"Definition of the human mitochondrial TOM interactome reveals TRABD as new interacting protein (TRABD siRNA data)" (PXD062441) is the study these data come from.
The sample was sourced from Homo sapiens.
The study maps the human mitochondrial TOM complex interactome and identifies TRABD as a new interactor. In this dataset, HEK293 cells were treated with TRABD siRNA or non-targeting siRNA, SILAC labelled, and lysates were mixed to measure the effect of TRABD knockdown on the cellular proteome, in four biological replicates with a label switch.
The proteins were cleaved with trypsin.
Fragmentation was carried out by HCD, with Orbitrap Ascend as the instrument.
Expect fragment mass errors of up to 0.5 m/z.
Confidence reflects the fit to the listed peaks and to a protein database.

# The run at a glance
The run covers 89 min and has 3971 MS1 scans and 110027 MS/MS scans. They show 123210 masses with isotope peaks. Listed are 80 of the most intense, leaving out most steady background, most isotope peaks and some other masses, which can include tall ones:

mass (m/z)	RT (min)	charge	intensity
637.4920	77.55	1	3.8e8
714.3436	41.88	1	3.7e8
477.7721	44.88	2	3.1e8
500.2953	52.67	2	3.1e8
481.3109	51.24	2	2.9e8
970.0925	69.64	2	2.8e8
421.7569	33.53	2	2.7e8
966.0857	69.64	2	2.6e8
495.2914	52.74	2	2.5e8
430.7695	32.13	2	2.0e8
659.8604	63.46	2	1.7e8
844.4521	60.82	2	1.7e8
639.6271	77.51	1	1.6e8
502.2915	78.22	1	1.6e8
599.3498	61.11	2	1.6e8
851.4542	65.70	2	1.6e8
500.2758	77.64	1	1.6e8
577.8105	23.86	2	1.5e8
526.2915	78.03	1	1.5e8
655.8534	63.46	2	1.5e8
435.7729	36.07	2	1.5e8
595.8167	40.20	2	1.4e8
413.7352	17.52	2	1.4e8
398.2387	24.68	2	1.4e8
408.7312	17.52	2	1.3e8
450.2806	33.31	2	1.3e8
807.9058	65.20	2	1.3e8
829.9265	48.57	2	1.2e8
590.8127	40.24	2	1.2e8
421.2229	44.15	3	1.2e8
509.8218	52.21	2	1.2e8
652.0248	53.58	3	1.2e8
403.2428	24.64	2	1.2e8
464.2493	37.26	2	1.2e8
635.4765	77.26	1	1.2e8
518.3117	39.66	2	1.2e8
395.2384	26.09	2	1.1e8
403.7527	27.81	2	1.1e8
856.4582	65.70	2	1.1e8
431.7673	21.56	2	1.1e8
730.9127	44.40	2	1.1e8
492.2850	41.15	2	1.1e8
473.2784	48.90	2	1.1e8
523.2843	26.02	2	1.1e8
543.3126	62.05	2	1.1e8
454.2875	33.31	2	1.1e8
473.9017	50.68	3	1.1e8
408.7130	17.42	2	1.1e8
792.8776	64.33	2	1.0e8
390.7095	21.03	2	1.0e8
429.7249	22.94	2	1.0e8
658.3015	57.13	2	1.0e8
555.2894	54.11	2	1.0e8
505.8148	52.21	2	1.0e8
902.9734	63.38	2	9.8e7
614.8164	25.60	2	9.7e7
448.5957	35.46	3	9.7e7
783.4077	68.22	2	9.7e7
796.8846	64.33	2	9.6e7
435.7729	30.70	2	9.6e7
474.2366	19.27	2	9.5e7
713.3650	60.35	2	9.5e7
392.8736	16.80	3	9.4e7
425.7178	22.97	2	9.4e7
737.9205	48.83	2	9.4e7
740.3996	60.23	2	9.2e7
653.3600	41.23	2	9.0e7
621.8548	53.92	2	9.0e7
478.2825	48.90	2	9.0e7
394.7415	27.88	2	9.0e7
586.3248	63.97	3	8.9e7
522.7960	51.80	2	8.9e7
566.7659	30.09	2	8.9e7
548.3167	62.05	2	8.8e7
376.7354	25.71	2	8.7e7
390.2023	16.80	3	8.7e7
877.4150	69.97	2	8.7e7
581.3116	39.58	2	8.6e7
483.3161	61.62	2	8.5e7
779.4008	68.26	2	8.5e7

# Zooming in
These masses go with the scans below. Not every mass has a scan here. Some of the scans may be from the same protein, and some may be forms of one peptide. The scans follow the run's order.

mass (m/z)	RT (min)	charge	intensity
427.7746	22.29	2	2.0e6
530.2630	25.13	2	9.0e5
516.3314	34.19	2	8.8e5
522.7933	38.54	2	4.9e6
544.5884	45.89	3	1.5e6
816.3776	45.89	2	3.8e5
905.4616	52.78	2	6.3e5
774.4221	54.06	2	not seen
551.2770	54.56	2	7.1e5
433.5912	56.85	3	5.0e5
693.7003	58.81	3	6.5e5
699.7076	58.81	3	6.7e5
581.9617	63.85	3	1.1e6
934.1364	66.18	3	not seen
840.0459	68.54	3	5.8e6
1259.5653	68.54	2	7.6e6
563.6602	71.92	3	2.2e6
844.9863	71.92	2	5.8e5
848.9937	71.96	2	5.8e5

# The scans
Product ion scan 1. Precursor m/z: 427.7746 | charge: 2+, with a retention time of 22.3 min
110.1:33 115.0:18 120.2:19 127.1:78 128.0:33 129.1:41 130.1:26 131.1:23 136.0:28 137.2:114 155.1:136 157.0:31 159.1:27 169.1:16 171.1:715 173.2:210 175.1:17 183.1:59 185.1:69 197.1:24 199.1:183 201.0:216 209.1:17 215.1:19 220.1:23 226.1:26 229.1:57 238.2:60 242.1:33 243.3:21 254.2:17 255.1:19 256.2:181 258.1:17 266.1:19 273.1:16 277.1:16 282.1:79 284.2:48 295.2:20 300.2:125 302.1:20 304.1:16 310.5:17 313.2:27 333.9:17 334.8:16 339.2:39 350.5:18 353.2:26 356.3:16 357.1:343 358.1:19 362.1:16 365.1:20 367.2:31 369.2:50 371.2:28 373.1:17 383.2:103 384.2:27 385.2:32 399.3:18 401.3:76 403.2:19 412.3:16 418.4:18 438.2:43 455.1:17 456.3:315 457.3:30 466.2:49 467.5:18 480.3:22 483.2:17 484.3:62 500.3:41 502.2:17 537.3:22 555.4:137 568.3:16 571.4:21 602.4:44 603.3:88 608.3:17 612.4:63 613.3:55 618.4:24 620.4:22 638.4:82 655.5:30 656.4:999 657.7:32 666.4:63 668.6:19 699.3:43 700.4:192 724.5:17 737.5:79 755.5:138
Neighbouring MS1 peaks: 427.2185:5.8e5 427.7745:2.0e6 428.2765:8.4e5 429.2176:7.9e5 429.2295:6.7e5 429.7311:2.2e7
Peak labels: {"y1": 155.1, "y2": 256.2, "y3": 357.1, "y4": 456.3, "y5": 555.4, "y6": 656.4, "y7": 755.5, "b2": 199.1, "b3": 300.2, "b7": 700.4, "y1-H2O": 137.2, "y2-H2O": 238.2, "y3-H2O": 339.2, "y6-H2O": 638.4, "y7-H2O": 737.5, "b3-H2O": 282.1, "b5-H2O": 480.3, "a2": 171.1, "a6": 571.4, "y3 13C": 358.1, "y4 13C": 457.3}
Best hit: VVTVVTTK(+8.01)
Confidence: very high

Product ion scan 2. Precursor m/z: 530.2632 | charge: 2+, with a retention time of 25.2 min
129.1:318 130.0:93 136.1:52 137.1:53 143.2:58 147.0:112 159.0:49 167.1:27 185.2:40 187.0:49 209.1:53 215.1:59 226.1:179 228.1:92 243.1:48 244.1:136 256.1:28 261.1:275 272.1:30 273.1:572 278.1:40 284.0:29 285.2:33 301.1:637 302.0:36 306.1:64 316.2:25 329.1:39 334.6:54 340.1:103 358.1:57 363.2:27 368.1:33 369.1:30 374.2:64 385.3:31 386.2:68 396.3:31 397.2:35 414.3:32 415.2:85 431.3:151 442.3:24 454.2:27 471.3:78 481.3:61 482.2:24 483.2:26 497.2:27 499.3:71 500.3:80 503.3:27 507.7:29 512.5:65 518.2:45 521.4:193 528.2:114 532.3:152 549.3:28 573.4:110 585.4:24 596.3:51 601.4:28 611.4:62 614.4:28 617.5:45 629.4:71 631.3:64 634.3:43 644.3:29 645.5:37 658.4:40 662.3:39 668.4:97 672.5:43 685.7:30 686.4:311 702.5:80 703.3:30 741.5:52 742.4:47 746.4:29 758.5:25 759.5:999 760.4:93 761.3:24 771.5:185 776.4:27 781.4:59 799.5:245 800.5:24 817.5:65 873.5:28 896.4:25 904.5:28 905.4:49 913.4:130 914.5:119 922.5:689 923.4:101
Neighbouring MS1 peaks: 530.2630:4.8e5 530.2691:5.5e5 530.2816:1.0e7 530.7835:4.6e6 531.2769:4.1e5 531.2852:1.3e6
Peak labels: {"y1": 147.0, "y3": 374.2, "y5": 528.2, "y7": 758.5, "y8": 873.5, "b4": 532.3, "b6": 686.4, "b8": 913.4, "y1-H2O": 129.1, "b6-H2O": 668.4, "b8-NH3": 896.4, "y4 or b3": 431.3, "precursor-H2O++": 521.4}
Best hit: WDETPGRAK
Confidence: very high

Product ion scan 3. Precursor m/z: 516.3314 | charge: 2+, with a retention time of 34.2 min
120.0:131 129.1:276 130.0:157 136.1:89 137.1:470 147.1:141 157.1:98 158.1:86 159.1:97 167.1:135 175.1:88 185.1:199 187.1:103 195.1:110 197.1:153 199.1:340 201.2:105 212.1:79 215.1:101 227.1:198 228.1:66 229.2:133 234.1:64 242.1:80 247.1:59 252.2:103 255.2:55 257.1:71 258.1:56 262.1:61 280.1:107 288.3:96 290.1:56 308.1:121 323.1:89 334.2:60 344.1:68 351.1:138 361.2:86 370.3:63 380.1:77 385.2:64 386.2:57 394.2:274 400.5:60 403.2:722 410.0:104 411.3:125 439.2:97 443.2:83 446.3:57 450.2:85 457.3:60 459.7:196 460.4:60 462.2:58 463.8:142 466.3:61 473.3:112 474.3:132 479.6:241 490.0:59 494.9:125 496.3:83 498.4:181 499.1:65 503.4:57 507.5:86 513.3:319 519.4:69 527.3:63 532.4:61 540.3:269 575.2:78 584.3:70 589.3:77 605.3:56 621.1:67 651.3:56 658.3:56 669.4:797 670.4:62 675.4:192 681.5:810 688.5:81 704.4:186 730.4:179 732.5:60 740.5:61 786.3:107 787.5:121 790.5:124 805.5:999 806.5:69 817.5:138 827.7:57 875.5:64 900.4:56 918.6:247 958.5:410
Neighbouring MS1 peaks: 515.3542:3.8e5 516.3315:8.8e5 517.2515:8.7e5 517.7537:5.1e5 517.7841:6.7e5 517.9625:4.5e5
Peak labels: {"y1": 185.1, "y3": 411.3, "y4": 540.3, "y5": 669.4, "y6": 805.5, "y6++": 403.2, "y7": 918.6, "b2": 227.1, "y1-H2O": 167.1, "y5-H2O": 651.3, "y6-H2O": 787.5, "b4-H2O": 474.3, "a2": 199.1, "precursor-H2O++": 507.5, "y5 13C": 670.4, "y6 13C": 806.5}
Best hit: LIK(+8.01)EELIR(+10.01)
Confidence: very high

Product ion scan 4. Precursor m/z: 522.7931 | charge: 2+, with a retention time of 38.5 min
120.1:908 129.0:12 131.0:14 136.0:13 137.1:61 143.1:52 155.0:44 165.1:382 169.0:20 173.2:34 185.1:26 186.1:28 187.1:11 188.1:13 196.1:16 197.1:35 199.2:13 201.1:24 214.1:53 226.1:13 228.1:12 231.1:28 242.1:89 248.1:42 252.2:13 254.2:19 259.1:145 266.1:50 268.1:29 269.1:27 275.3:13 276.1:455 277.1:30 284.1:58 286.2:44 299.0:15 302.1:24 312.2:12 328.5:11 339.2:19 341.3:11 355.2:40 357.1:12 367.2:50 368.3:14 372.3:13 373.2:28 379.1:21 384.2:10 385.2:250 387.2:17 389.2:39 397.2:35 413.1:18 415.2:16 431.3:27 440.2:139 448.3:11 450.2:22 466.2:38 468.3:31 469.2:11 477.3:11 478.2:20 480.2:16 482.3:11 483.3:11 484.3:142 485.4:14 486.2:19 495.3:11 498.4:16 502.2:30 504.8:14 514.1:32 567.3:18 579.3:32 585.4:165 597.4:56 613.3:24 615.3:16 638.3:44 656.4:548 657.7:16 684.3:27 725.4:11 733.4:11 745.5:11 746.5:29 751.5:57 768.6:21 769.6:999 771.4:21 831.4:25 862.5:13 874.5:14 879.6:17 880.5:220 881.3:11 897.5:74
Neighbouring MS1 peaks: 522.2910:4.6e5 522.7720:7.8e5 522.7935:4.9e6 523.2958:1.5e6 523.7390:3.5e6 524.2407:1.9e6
Peak labels: {"y1": 155.0, "y2": 284.1, "y3": 385.2, "y4": 484.3, "y5": 585.4, "y6": 656.4, "y7": 769.6, "y8": 897.5, "b2": 276.1, "b3": 389.2, "y1-H2O": 137.1, "y2-H2O": 266.1, "y3-H2O": 367.2, "y4-H2O": 466.2, "y6-H2O": 638.3, "y7-H2O": 751.5, "y8-NH3": 880.5, "y8-H2O++": 440.2, "b2-NH3": 259.1, "a2": 248.1, "y3-H2O 13C": 368.3, "y4 13C": 485.4}
Best hit: FQIATVTEK(+8.01)
Confidence: very high

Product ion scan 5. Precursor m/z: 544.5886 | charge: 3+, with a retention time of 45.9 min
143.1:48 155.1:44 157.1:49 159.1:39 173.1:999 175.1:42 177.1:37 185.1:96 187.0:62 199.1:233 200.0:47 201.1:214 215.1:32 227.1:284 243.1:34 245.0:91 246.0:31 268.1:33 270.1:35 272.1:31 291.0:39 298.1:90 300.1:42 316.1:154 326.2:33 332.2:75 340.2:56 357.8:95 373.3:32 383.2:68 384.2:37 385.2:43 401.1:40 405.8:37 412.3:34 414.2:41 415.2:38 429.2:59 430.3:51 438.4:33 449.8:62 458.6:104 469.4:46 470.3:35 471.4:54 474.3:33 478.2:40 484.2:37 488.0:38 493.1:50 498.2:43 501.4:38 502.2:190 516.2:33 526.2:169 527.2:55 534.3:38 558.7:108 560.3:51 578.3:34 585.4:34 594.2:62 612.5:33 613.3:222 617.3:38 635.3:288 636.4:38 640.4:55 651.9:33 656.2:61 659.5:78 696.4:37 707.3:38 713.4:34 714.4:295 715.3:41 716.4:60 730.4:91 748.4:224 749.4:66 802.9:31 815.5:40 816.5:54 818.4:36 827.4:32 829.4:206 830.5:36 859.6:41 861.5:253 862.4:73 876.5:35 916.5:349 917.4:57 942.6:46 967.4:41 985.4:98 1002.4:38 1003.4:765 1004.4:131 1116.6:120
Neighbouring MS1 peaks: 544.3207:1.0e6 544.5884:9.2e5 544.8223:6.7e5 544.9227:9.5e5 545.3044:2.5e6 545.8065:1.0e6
Peak labels: {"y1": 185.1, "y2": 332.2, "y4": 526.2, "y5": 613.3, "y6": 714.4, "y6++": 357.8, "y7": 829.4, "y8": 916.5, "y8++": 458.6, "y9": 1003.4, "y9++": 502.2, "y10": 1116.6, "y10++": 558.7, "b2": 201.1, "b5": 516.2, "y6-H2O": 696.4, "y9-H2O": 985.4, "b5-H2O": 498.2, "a2": 173.1, "y4 13C": 527.2, "y7 13C": 830.5, "y8 13C": 917.4, "y9 13C": 1004.4}
Best hit: SLEDALSSDTSGHFR(+10.01)
Confidence: very high

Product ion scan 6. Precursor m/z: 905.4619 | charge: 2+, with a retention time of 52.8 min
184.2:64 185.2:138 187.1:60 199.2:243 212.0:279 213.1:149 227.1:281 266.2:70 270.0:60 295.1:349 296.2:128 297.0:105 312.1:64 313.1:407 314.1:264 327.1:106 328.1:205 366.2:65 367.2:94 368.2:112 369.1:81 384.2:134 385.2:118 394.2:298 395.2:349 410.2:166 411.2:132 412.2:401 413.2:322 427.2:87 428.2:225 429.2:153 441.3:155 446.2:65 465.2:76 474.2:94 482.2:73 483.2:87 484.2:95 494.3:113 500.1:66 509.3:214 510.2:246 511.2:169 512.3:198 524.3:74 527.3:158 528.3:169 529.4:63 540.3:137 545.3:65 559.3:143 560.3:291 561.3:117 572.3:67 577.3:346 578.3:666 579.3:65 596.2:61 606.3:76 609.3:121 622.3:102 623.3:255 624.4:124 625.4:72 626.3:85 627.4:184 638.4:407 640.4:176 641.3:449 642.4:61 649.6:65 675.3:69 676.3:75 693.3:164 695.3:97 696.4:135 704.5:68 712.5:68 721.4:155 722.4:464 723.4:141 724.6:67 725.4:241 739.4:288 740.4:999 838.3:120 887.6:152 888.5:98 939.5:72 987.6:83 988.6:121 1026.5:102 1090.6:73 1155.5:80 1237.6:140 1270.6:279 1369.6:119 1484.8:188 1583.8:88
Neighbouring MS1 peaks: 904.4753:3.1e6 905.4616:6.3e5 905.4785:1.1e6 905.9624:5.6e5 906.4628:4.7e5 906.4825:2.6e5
Peak labels: {"y3": 412.2, "y5": 638.4, "y6": 725.4, "y7": 838.3, "y8": 939.5, "y9": 1026.5, "y10": 1155.5, "y10++": 578.3, "y11": 1270.6, "y12": 1369.6, "y13": 1484.8, "y14": 1583.8, "b2": 227.1, "b4": 441.3, "b5": 540.3, "y2-NH3": 266.2, "y3-H2O": 394.2, "y3-NH3": 395.2, "y4-NH3": 524.3, "y12-H2O++": 676.3, "a2": 199.2, "a5": 512.3, "a6": 627.4}
Best hit: LLVDVDESTLSPEEQK(+8.01)
Confidence: very high

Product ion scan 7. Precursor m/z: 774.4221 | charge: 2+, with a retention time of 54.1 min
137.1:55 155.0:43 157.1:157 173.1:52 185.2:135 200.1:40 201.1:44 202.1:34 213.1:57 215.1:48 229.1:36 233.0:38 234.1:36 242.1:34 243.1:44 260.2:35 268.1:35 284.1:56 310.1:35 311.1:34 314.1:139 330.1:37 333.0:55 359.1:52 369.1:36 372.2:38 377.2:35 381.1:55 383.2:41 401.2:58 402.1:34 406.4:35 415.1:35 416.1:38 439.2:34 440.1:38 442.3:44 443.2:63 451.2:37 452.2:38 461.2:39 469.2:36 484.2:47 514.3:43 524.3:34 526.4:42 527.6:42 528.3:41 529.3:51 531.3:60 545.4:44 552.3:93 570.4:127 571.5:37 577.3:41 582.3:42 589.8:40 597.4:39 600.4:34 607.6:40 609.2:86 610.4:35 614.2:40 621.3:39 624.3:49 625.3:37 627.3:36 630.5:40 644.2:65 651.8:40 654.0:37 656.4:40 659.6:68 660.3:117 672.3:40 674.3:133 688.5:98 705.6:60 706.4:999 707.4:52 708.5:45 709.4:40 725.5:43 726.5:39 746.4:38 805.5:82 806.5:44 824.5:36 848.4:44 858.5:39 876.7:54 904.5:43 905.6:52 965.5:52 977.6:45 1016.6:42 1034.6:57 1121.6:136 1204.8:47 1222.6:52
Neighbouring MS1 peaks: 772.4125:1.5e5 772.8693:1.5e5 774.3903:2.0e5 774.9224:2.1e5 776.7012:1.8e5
Peak labels: {"y1": 155.0, "y2": 284.1, "y5": 609.2, "y6": 706.4, "y7": 805.5, "y9": 977.6, "y10": 1034.6, "y11": 1121.6, "b2": 185.2, "b3": 314.1, "b5": 514.3, "b7": 672.3, "y1-H2O": 137.1, "y6-H2O": 688.5, "y8-H2O": 858.5, "y10-H2O": 1016.6, "y11-H2O++": 552.3, "b9-H2O": 824.5, "a2": 157.1, "y5 13C": 610.4, "y6 13C": 707.4, "y7 13C": 806.5}
Best hit: ALELSGTAVPPDLEK(+8.01)
Confidence: very high

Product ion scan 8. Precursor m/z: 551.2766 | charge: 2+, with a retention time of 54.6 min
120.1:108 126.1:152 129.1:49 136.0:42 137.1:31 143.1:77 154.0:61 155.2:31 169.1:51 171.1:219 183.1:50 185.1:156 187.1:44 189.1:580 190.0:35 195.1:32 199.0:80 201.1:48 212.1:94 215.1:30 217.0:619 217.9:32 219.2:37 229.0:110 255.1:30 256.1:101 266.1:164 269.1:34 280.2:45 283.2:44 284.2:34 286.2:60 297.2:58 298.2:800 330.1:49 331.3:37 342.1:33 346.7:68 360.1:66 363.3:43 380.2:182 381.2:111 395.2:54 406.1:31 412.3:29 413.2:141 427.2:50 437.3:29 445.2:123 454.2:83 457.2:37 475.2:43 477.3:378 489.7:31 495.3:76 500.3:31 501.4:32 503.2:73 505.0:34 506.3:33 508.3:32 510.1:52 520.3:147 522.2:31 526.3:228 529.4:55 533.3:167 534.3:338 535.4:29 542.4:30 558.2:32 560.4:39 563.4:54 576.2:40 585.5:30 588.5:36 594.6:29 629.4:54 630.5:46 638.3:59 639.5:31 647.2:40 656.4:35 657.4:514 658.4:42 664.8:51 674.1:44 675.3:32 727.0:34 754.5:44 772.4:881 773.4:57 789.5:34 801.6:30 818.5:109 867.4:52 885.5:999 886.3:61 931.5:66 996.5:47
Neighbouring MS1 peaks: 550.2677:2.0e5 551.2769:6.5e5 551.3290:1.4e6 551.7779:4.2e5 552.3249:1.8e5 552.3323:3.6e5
Peak labels: {"y1": 185.1, "y2": 298.2, "y3": 413.2, "y4": 526.3, "y5": 657.4, "y6": 772.4, "y7": 885.5, "b2": 217.0, "b3": 330.1, "b4": 445.2, "b5": 576.2, "y2-H2O": 280.2, "y3-H2O": 395.2, "y4-H2O": 508.3, "y7-H2O": 867.4, "y8-H2O": 996.5, "b2-H2O": 199.0, "b4-H2O": 427.2, "b5-H2O": 558.2, "a2": 189.1, "y5 13C": 658.4, "y6 13C": 773.4, "y7 13C": 886.3}
Best hit: SELDMLDIR(+10.01)
Confidence: very high

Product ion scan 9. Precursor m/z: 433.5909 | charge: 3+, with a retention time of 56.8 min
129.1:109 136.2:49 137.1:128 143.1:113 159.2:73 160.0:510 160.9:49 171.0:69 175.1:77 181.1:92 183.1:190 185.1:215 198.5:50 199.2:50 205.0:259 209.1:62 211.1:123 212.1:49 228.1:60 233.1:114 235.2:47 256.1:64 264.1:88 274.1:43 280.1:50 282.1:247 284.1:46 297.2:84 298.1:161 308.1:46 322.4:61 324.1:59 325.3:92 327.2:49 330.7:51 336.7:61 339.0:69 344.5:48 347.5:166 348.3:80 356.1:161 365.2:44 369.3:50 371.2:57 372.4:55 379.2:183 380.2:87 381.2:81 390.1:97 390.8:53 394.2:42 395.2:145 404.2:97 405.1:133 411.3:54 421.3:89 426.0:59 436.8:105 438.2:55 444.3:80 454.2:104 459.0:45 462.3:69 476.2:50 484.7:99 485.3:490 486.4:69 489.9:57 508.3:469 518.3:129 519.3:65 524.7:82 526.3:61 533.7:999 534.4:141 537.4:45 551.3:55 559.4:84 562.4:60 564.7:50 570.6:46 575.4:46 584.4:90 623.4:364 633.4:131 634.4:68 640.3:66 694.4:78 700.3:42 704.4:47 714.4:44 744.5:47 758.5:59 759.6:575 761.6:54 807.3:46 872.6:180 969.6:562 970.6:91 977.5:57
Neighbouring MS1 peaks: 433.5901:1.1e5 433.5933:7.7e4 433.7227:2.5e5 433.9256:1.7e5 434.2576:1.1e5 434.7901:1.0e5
Peak labels: {"y1": 185.1, "y2": 282.1, "y3": 395.2, "y4": 508.3, "y5": 623.4, "y6": 759.6, "y7": 872.6, "y7++": 436.8, "y8": 969.6, "y8++": 485.3, "y9++": 533.7, "y10++": 584.4, "y10+++": 390.1, "b2": 233.1, "y2-H2O": 264.1, "a2": 205.0, "y8 13C": 970.6}
Best hit: MTPPIK(+8.01)DLLPR(+10.01)
Confidence: very high

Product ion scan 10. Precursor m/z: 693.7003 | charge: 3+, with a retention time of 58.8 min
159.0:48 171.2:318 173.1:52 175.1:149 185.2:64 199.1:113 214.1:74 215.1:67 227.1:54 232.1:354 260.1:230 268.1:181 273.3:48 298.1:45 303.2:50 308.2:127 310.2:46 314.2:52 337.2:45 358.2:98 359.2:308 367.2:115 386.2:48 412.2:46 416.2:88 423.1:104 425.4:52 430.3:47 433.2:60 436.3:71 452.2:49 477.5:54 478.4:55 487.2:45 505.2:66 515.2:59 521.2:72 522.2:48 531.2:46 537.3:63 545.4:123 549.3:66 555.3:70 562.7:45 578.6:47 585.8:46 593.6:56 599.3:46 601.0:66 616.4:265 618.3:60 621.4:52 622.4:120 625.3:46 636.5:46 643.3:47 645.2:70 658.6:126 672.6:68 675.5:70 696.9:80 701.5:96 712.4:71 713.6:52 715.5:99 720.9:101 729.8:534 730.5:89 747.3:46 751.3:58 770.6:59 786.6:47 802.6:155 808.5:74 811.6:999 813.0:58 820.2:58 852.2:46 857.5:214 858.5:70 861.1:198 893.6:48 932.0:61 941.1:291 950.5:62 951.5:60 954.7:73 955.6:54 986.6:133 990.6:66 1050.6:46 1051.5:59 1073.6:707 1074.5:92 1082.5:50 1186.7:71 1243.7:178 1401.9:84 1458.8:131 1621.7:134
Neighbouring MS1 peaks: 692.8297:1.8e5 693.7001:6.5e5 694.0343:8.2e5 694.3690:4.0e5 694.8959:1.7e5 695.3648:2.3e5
Peak labels: {"y1": 175.1, "y2": 303.2, "y3": 416.2, "y4": 545.4, "y4++": 273.3, "y5": 616.4, "y7": 857.5, "y8": 986.6, "y9": 1073.6, "y9++": 537.3, "y10": 1186.7, "y11": 1243.7, "y11++": 622.4, "y13": 1401.9, "y13++": 701.5, "y14": 1458.8, "y14++": 729.8, "y15": 1621.7, "y15++": 811.6, "y16++": 861.1, "y17++": 941.1, "y18++": 990.6, "b2": 199.1, "b3": 359.2, "b5": 621.4, "y14-H2O++": 720.9, "y15-H2O++": 802.6, "a2": 171.2, "a4": 430.3, "a8": 808.5, "y7 13C": 858.5, "y9 13C": 1074.5}
Best hit: VVC(+57.02)VYGGTGISEQIAELKR
Confidence: very high

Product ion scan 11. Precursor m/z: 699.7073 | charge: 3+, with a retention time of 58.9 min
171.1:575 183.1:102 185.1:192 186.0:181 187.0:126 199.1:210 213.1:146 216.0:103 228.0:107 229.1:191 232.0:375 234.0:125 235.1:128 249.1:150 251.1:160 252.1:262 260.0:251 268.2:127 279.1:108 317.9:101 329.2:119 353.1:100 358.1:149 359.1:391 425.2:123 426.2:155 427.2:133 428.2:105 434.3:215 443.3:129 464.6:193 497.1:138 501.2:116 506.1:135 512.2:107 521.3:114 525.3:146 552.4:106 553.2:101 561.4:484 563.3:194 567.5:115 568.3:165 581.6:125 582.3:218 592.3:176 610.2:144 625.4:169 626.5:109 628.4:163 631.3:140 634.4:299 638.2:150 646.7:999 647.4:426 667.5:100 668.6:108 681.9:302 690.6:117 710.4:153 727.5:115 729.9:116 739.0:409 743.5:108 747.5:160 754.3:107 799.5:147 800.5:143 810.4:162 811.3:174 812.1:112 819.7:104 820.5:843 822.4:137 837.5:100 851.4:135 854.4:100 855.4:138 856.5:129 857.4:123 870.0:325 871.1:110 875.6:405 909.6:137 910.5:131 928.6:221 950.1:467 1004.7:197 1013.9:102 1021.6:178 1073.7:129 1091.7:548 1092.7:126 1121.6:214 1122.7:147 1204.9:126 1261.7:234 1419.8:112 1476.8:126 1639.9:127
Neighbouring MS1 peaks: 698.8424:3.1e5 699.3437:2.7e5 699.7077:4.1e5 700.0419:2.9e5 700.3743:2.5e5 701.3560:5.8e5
Against scan 10, the neutral mass is about 18.02 Da heavier. Recurring here: scan 10's b2 and b3. Shifted by that mass: scan 10's y3 to 434.3, y4 to 563.3, y5 to 634.4, y7 to 875.6, y8 to 1004.7.
Peak labels: {"y1": 185.1, "y3": 434.3, "y4": 563.3, "y5": 634.4, "y5++": 317.9, "y6": 747.5, "y7": 875.6, "y8": 1004.7, "y9": 1091.7, "y11": 1261.7, "y11++": 631.3, "y12++": 681.9, "y13": 1419.8, "y13++": 710.4, "y14": 1476.8, "y14++": 739.0, "y15": 1639.9, "y15++": 820.5, "y16++": 870.0, "y17++": 950.1, "b2": 199.1, "b3": 359.1, "a2": 171.1, "y9 13C": 1092.7}
Best hit: VVC(+57.02)VYGGTGISEQIAELK(+8.01)R(+10.01)
Confidence: very high

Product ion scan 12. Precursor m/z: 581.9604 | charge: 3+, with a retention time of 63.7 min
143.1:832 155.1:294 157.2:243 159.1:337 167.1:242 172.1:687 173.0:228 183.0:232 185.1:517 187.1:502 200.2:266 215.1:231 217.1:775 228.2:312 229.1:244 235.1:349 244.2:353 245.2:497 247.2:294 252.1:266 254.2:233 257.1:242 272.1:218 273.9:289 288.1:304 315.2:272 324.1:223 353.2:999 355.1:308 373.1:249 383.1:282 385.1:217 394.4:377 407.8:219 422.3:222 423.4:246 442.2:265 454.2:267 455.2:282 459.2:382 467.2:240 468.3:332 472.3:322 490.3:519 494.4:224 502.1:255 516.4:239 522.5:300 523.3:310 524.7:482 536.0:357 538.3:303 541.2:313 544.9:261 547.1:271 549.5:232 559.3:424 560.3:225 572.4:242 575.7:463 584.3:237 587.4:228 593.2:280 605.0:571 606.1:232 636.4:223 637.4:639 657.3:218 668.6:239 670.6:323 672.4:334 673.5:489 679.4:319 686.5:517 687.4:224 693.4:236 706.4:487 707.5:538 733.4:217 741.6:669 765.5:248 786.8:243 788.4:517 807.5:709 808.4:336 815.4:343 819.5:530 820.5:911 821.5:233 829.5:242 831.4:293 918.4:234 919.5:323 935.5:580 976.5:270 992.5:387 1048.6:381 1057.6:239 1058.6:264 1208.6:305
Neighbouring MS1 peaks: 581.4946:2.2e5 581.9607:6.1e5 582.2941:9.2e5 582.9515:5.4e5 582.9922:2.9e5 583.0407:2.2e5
Peak labels: {"y1": 185.1, "y3": 353.2, "y4": 490.3, "y5": 637.4, "y7": 807.5, "y8": 935.5, "y8++": 468.3, "y9": 1048.6, "y9++": 524.7, "y10": 1208.6, "y10++": 605.0, "y11++": 686.5, "b2": 245.2, "b3": 373.1, "y4-H2O": 472.3, "y8-NH3": 918.4, "a2": 217.1, "y7 13C": 808.4}
Best hit: MLQYC(+57.02)LQGLFHPAR(+10.01)
Confidence: very high

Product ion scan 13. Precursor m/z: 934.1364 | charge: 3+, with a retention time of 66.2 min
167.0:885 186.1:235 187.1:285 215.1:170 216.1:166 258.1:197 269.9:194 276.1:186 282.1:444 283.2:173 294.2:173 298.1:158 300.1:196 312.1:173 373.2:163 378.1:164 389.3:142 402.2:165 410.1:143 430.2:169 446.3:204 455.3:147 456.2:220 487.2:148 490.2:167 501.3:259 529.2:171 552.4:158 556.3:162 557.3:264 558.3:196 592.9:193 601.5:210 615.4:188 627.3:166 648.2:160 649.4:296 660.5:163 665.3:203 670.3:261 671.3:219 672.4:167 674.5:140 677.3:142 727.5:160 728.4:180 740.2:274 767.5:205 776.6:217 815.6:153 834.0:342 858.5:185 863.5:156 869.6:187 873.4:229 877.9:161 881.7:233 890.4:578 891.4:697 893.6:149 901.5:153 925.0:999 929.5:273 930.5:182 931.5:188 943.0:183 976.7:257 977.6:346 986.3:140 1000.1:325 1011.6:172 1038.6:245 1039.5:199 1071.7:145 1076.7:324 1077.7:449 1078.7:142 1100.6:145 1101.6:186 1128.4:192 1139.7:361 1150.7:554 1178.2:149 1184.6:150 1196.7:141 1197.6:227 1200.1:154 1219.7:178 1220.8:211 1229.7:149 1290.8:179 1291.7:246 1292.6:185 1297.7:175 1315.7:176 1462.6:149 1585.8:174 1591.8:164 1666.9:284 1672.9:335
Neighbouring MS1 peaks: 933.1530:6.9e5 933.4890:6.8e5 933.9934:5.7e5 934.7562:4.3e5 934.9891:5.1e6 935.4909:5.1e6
Peak labels: {"y3": 373.2, "y5": 615.4, "y7": 858.5, "y9": 1100.6, "y10": 1229.7, "y14": 1666.9, "y14++": 834.0, "y15++": 869.6, "y16++": 943.0, "y18++": 1000.1, "y21++": 1150.7, "y22++": 1200.1, "b2": 187.1, "b4": 402.2, "b5": 501.3}
Best hit: DATNVGDEGGFAPNILENKE(+57.02)GLELLK
Confidence: low
Other candidates: DATNVGDEGGFAPNILENKEGLE(+57.02)LLK (very low); DATNVGDEGGFAPNILENKEGLELLK(+57.02) (very low); DATNVGDEGGFAPNILENK(+57.02)EGLELLK (very low)
Same sequence; the site is what is uncertain.

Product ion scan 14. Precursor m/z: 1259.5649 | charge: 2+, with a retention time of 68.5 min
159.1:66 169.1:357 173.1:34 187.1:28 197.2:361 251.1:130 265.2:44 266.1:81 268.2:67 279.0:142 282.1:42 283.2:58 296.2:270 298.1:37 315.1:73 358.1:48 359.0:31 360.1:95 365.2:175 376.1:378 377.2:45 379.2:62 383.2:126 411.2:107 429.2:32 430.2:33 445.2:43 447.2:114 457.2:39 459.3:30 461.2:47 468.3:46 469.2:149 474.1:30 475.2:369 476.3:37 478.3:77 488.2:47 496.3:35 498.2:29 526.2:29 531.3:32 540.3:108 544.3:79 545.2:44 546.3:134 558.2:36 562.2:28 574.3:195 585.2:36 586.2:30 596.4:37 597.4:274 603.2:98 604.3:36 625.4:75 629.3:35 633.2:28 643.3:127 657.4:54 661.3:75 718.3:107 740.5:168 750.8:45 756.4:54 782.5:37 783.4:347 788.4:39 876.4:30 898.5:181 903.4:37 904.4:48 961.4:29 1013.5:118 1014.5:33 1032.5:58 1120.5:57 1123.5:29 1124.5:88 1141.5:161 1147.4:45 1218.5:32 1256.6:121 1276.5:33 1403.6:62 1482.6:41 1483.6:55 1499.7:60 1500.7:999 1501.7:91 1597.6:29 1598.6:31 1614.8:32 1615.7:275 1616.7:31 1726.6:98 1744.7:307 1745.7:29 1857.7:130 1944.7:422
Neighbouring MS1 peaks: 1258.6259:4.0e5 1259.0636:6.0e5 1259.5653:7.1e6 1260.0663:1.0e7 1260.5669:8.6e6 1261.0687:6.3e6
Peak labels: {"y2": 283.2, "y3": 469.2, "y4": 540.3, "y5": 597.4, "y6": 783.4, "y7": 898.5, "y8": 1013.5, "y9": 1141.5, "y10": 1256.6, "y11": 1403.6, "y12": 1500.7, "y12++": 750.8, "y13": 1615.7, "y14": 1744.7, "y15": 1857.7, "y16": 1944.7, "y19++": 1120.5, "b2": 279.0, "b3": 376.1, "b4": 475.2, "b5": 574.3, "b6": 661.3, "b8": 903.4, "y2-H2O": 265.2, "y2-NH3": 266.1, "y9-H2O": 1123.5, "y9-NH3": 1124.5, "y12-H2O": 1482.6, "y12-NH3": 1483.6, "y13-H2O": 1597.6, "y14-H2O": 1726.6, "b3-H2O": 358.1, "b4-H2O": 457.2, "b6-H2O": 643.3, "b7-H2O": 756.4, "a2": 251.1, "a4": 447.2, "a5": 546.3, "a6": 633.2, "imm. W": 159.1, "b3 13C": 377.2, "b4 13C": 476.3, "y8 13C": 1014.5, "y12 13C": 1501.7, "y13 13C": 1616.7, "y14 13C": 1745.7}
Best hit: DYPVVSIEDPFDQDDWGAWQK(+8.01)
Confidence: very high

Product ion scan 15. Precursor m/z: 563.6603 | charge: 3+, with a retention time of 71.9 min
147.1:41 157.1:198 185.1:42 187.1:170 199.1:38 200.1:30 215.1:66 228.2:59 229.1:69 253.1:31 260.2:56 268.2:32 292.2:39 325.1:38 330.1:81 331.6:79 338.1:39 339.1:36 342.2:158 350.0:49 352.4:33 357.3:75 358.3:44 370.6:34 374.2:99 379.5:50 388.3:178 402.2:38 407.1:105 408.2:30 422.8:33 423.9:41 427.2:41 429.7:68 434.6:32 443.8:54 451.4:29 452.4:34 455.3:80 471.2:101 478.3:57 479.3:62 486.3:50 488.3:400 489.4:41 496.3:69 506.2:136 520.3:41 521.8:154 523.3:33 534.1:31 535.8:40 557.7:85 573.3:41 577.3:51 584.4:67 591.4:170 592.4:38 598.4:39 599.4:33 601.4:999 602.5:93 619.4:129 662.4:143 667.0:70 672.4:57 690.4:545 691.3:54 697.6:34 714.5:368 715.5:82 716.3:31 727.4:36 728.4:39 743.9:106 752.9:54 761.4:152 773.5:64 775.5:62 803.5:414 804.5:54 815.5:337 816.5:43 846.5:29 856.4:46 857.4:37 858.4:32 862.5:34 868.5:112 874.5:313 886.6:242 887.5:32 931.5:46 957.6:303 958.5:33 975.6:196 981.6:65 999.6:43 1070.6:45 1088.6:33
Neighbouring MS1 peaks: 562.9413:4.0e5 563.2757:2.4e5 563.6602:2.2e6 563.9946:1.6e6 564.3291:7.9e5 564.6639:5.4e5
Peak labels: {"y1": 147.1, "y2": 260.2, "y3": 374.2, "y4": 488.3, "y5": 601.4, "y6": 714.5, "y7": 815.5, "y8": 886.6, "y8++": 443.8, "y9": 999.6, "b2": 185.1, "b6": 591.4, "b7": 690.4, "b8": 803.5, "b8++": 402.2, "b9": 874.5, "b10": 975.6, "b11": 1088.6, "y4-NH3": 471.2, "y5-NH3": 584.4, "b6-H2O": 573.3, "b7-H2O": 672.4, "b10-H2O": 957.6, "a2": 157.1, "a7": 662.4, "precursor-H2O+++": 557.7, "y4 13C": 489.4, "y5 13C": 602.5, "b7 13C": 691.3, "b8 13C": 804.5, "y7 13C": 816.5, "y8 13C": 887.5, "b10-H2O 13C": 958.5}
Best hit: AIGPHDVLATLLNNLK
Confidence: very high

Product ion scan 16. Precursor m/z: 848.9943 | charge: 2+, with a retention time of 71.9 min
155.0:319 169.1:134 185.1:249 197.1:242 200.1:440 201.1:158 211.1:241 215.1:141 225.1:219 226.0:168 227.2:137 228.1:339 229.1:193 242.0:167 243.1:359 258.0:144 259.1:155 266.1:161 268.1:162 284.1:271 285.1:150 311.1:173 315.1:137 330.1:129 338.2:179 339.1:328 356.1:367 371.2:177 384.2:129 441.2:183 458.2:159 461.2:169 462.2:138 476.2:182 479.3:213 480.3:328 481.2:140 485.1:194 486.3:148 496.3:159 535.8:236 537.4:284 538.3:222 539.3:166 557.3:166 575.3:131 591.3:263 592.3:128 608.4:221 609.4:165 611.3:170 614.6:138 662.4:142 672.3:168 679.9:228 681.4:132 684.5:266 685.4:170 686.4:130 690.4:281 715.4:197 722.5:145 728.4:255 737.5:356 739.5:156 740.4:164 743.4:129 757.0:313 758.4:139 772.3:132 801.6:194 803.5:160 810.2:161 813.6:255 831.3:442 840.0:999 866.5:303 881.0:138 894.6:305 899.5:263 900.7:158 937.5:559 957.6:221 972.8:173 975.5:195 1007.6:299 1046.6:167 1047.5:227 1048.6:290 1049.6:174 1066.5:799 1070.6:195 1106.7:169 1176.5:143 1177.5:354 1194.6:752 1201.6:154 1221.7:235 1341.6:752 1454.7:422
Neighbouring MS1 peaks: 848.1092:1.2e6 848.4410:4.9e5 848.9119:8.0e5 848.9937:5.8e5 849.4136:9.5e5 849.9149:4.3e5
Compared with scan 15, the neutral mass is about 8.01 Da heavier. The peaks in common include that scan's b2, b6, b7, b8 and b10. Moved by the same mass: that scan's y1 to 155.0, y2 to 268.1, y4 to 496.3, y6 to 722.5, y8 to 894.6.
Peak labels: {"y1": 155.0, "y2": 268.1, "y4": 496.3, "y6": 722.5, "y8": 894.6, "y9": 1007.6, "y10": 1106.7, "y11": 1221.7, "y12++": 679.9, "y14++": 757.0, "y15++": 813.6, "b2": 185.1, "b3": 242.0, "b4": 339.1, "b5": 476.2, "b6": 591.3, "b7": 690.4, "b8": 803.5, "b10": 975.5, "b12": 1201.6, "b5-H2O": 458.2, "b7-H2O": 672.3, "b10-H2O": 957.6, "b11-H2O": 1070.6, "a4": 311.1, "a7": 662.4, "precursor-H2O++": 840.0, "b6 13C": 592.3}
Best hit: AIGPHDVLATLLNNLK(+8.01)
Confidence: very high

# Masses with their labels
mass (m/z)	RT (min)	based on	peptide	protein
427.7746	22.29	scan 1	VVTVVTTK(+8.01)	DDX46
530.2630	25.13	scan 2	WDETPGRAK	SF3B1
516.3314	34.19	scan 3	LIK(+8.01)EELIR(+10.01)	DDX46 (or a close relative)
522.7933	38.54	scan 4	FQIATVTEK(+8.01)	PSMB4
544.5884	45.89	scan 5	SLEDALSSDTSGHFR(+10.01)	ANXA6
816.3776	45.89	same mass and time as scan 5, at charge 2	SLEDALSSDTSGHFR(+10.01)	ANXA6
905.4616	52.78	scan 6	LLVDVDESTLSPEEQK(+8.01)	SF3B1
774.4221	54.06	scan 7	ALELSGTAVPPDLEK(+8.01)	DDX46
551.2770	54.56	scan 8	SELDMLDIR(+10.01)	ANXA6
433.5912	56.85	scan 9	MTPPIK(+8.01)DLLPR(+10.01)	SF3B1
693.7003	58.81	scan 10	VVC(+57.02)VYGGTGISEQIAELKR	DDX46
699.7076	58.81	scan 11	VVC(+57.02)VYGGTGISEQIAELK(+8.01)R(+10.01)	DDX46
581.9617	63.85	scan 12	MLQYC(+57.02)LQGLFHPAR(+10.01)	SF3B1
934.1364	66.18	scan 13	DATNVGDEGGFAPNILENKE(+57.02)GLELLK (only a guess)	ENO1, if the peptide is right
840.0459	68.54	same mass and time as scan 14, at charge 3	DYPVVSIEDPFDQDDWGAWQK(+8.01)	ENO1
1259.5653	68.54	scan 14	DYPVVSIEDPFDQDDWGAWQK(+8.01)	ENO1
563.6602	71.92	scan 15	AIGPHDVLATLLNNLK	SF3B1
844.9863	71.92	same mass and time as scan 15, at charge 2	AIGPHDVLATLLNNLK	SF3B1
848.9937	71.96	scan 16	AIGPHDVLATLLNNLK(+8.01)	SF3B1

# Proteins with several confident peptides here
- Scans 1, 3, 7, 10 and 11: 4 peptides of Probable ATP-dependent RNA helicase DDX46 (DDX46, Q7L014). These scans cover residues 264-271, 476-494, 737-751 and 1008-1015 of its 1031 residues. 1 of the peptides could also come from a close relative.
- Scans 2, 6, 9, 12, 15 and 16: 5 peptides of Splicing factor 3B subunit 1 (SF3B1, O75533). These scans cover residues 232-240, 478-493, 1009-1019, 1087-1102 and 1246-1259 of its 1304 residues.
- Scans 5 and 8: 2 peptides of Annexin A6 (ANXA6, P08133). These scans cover residues 282-290 and 484-498 of its 673 residues.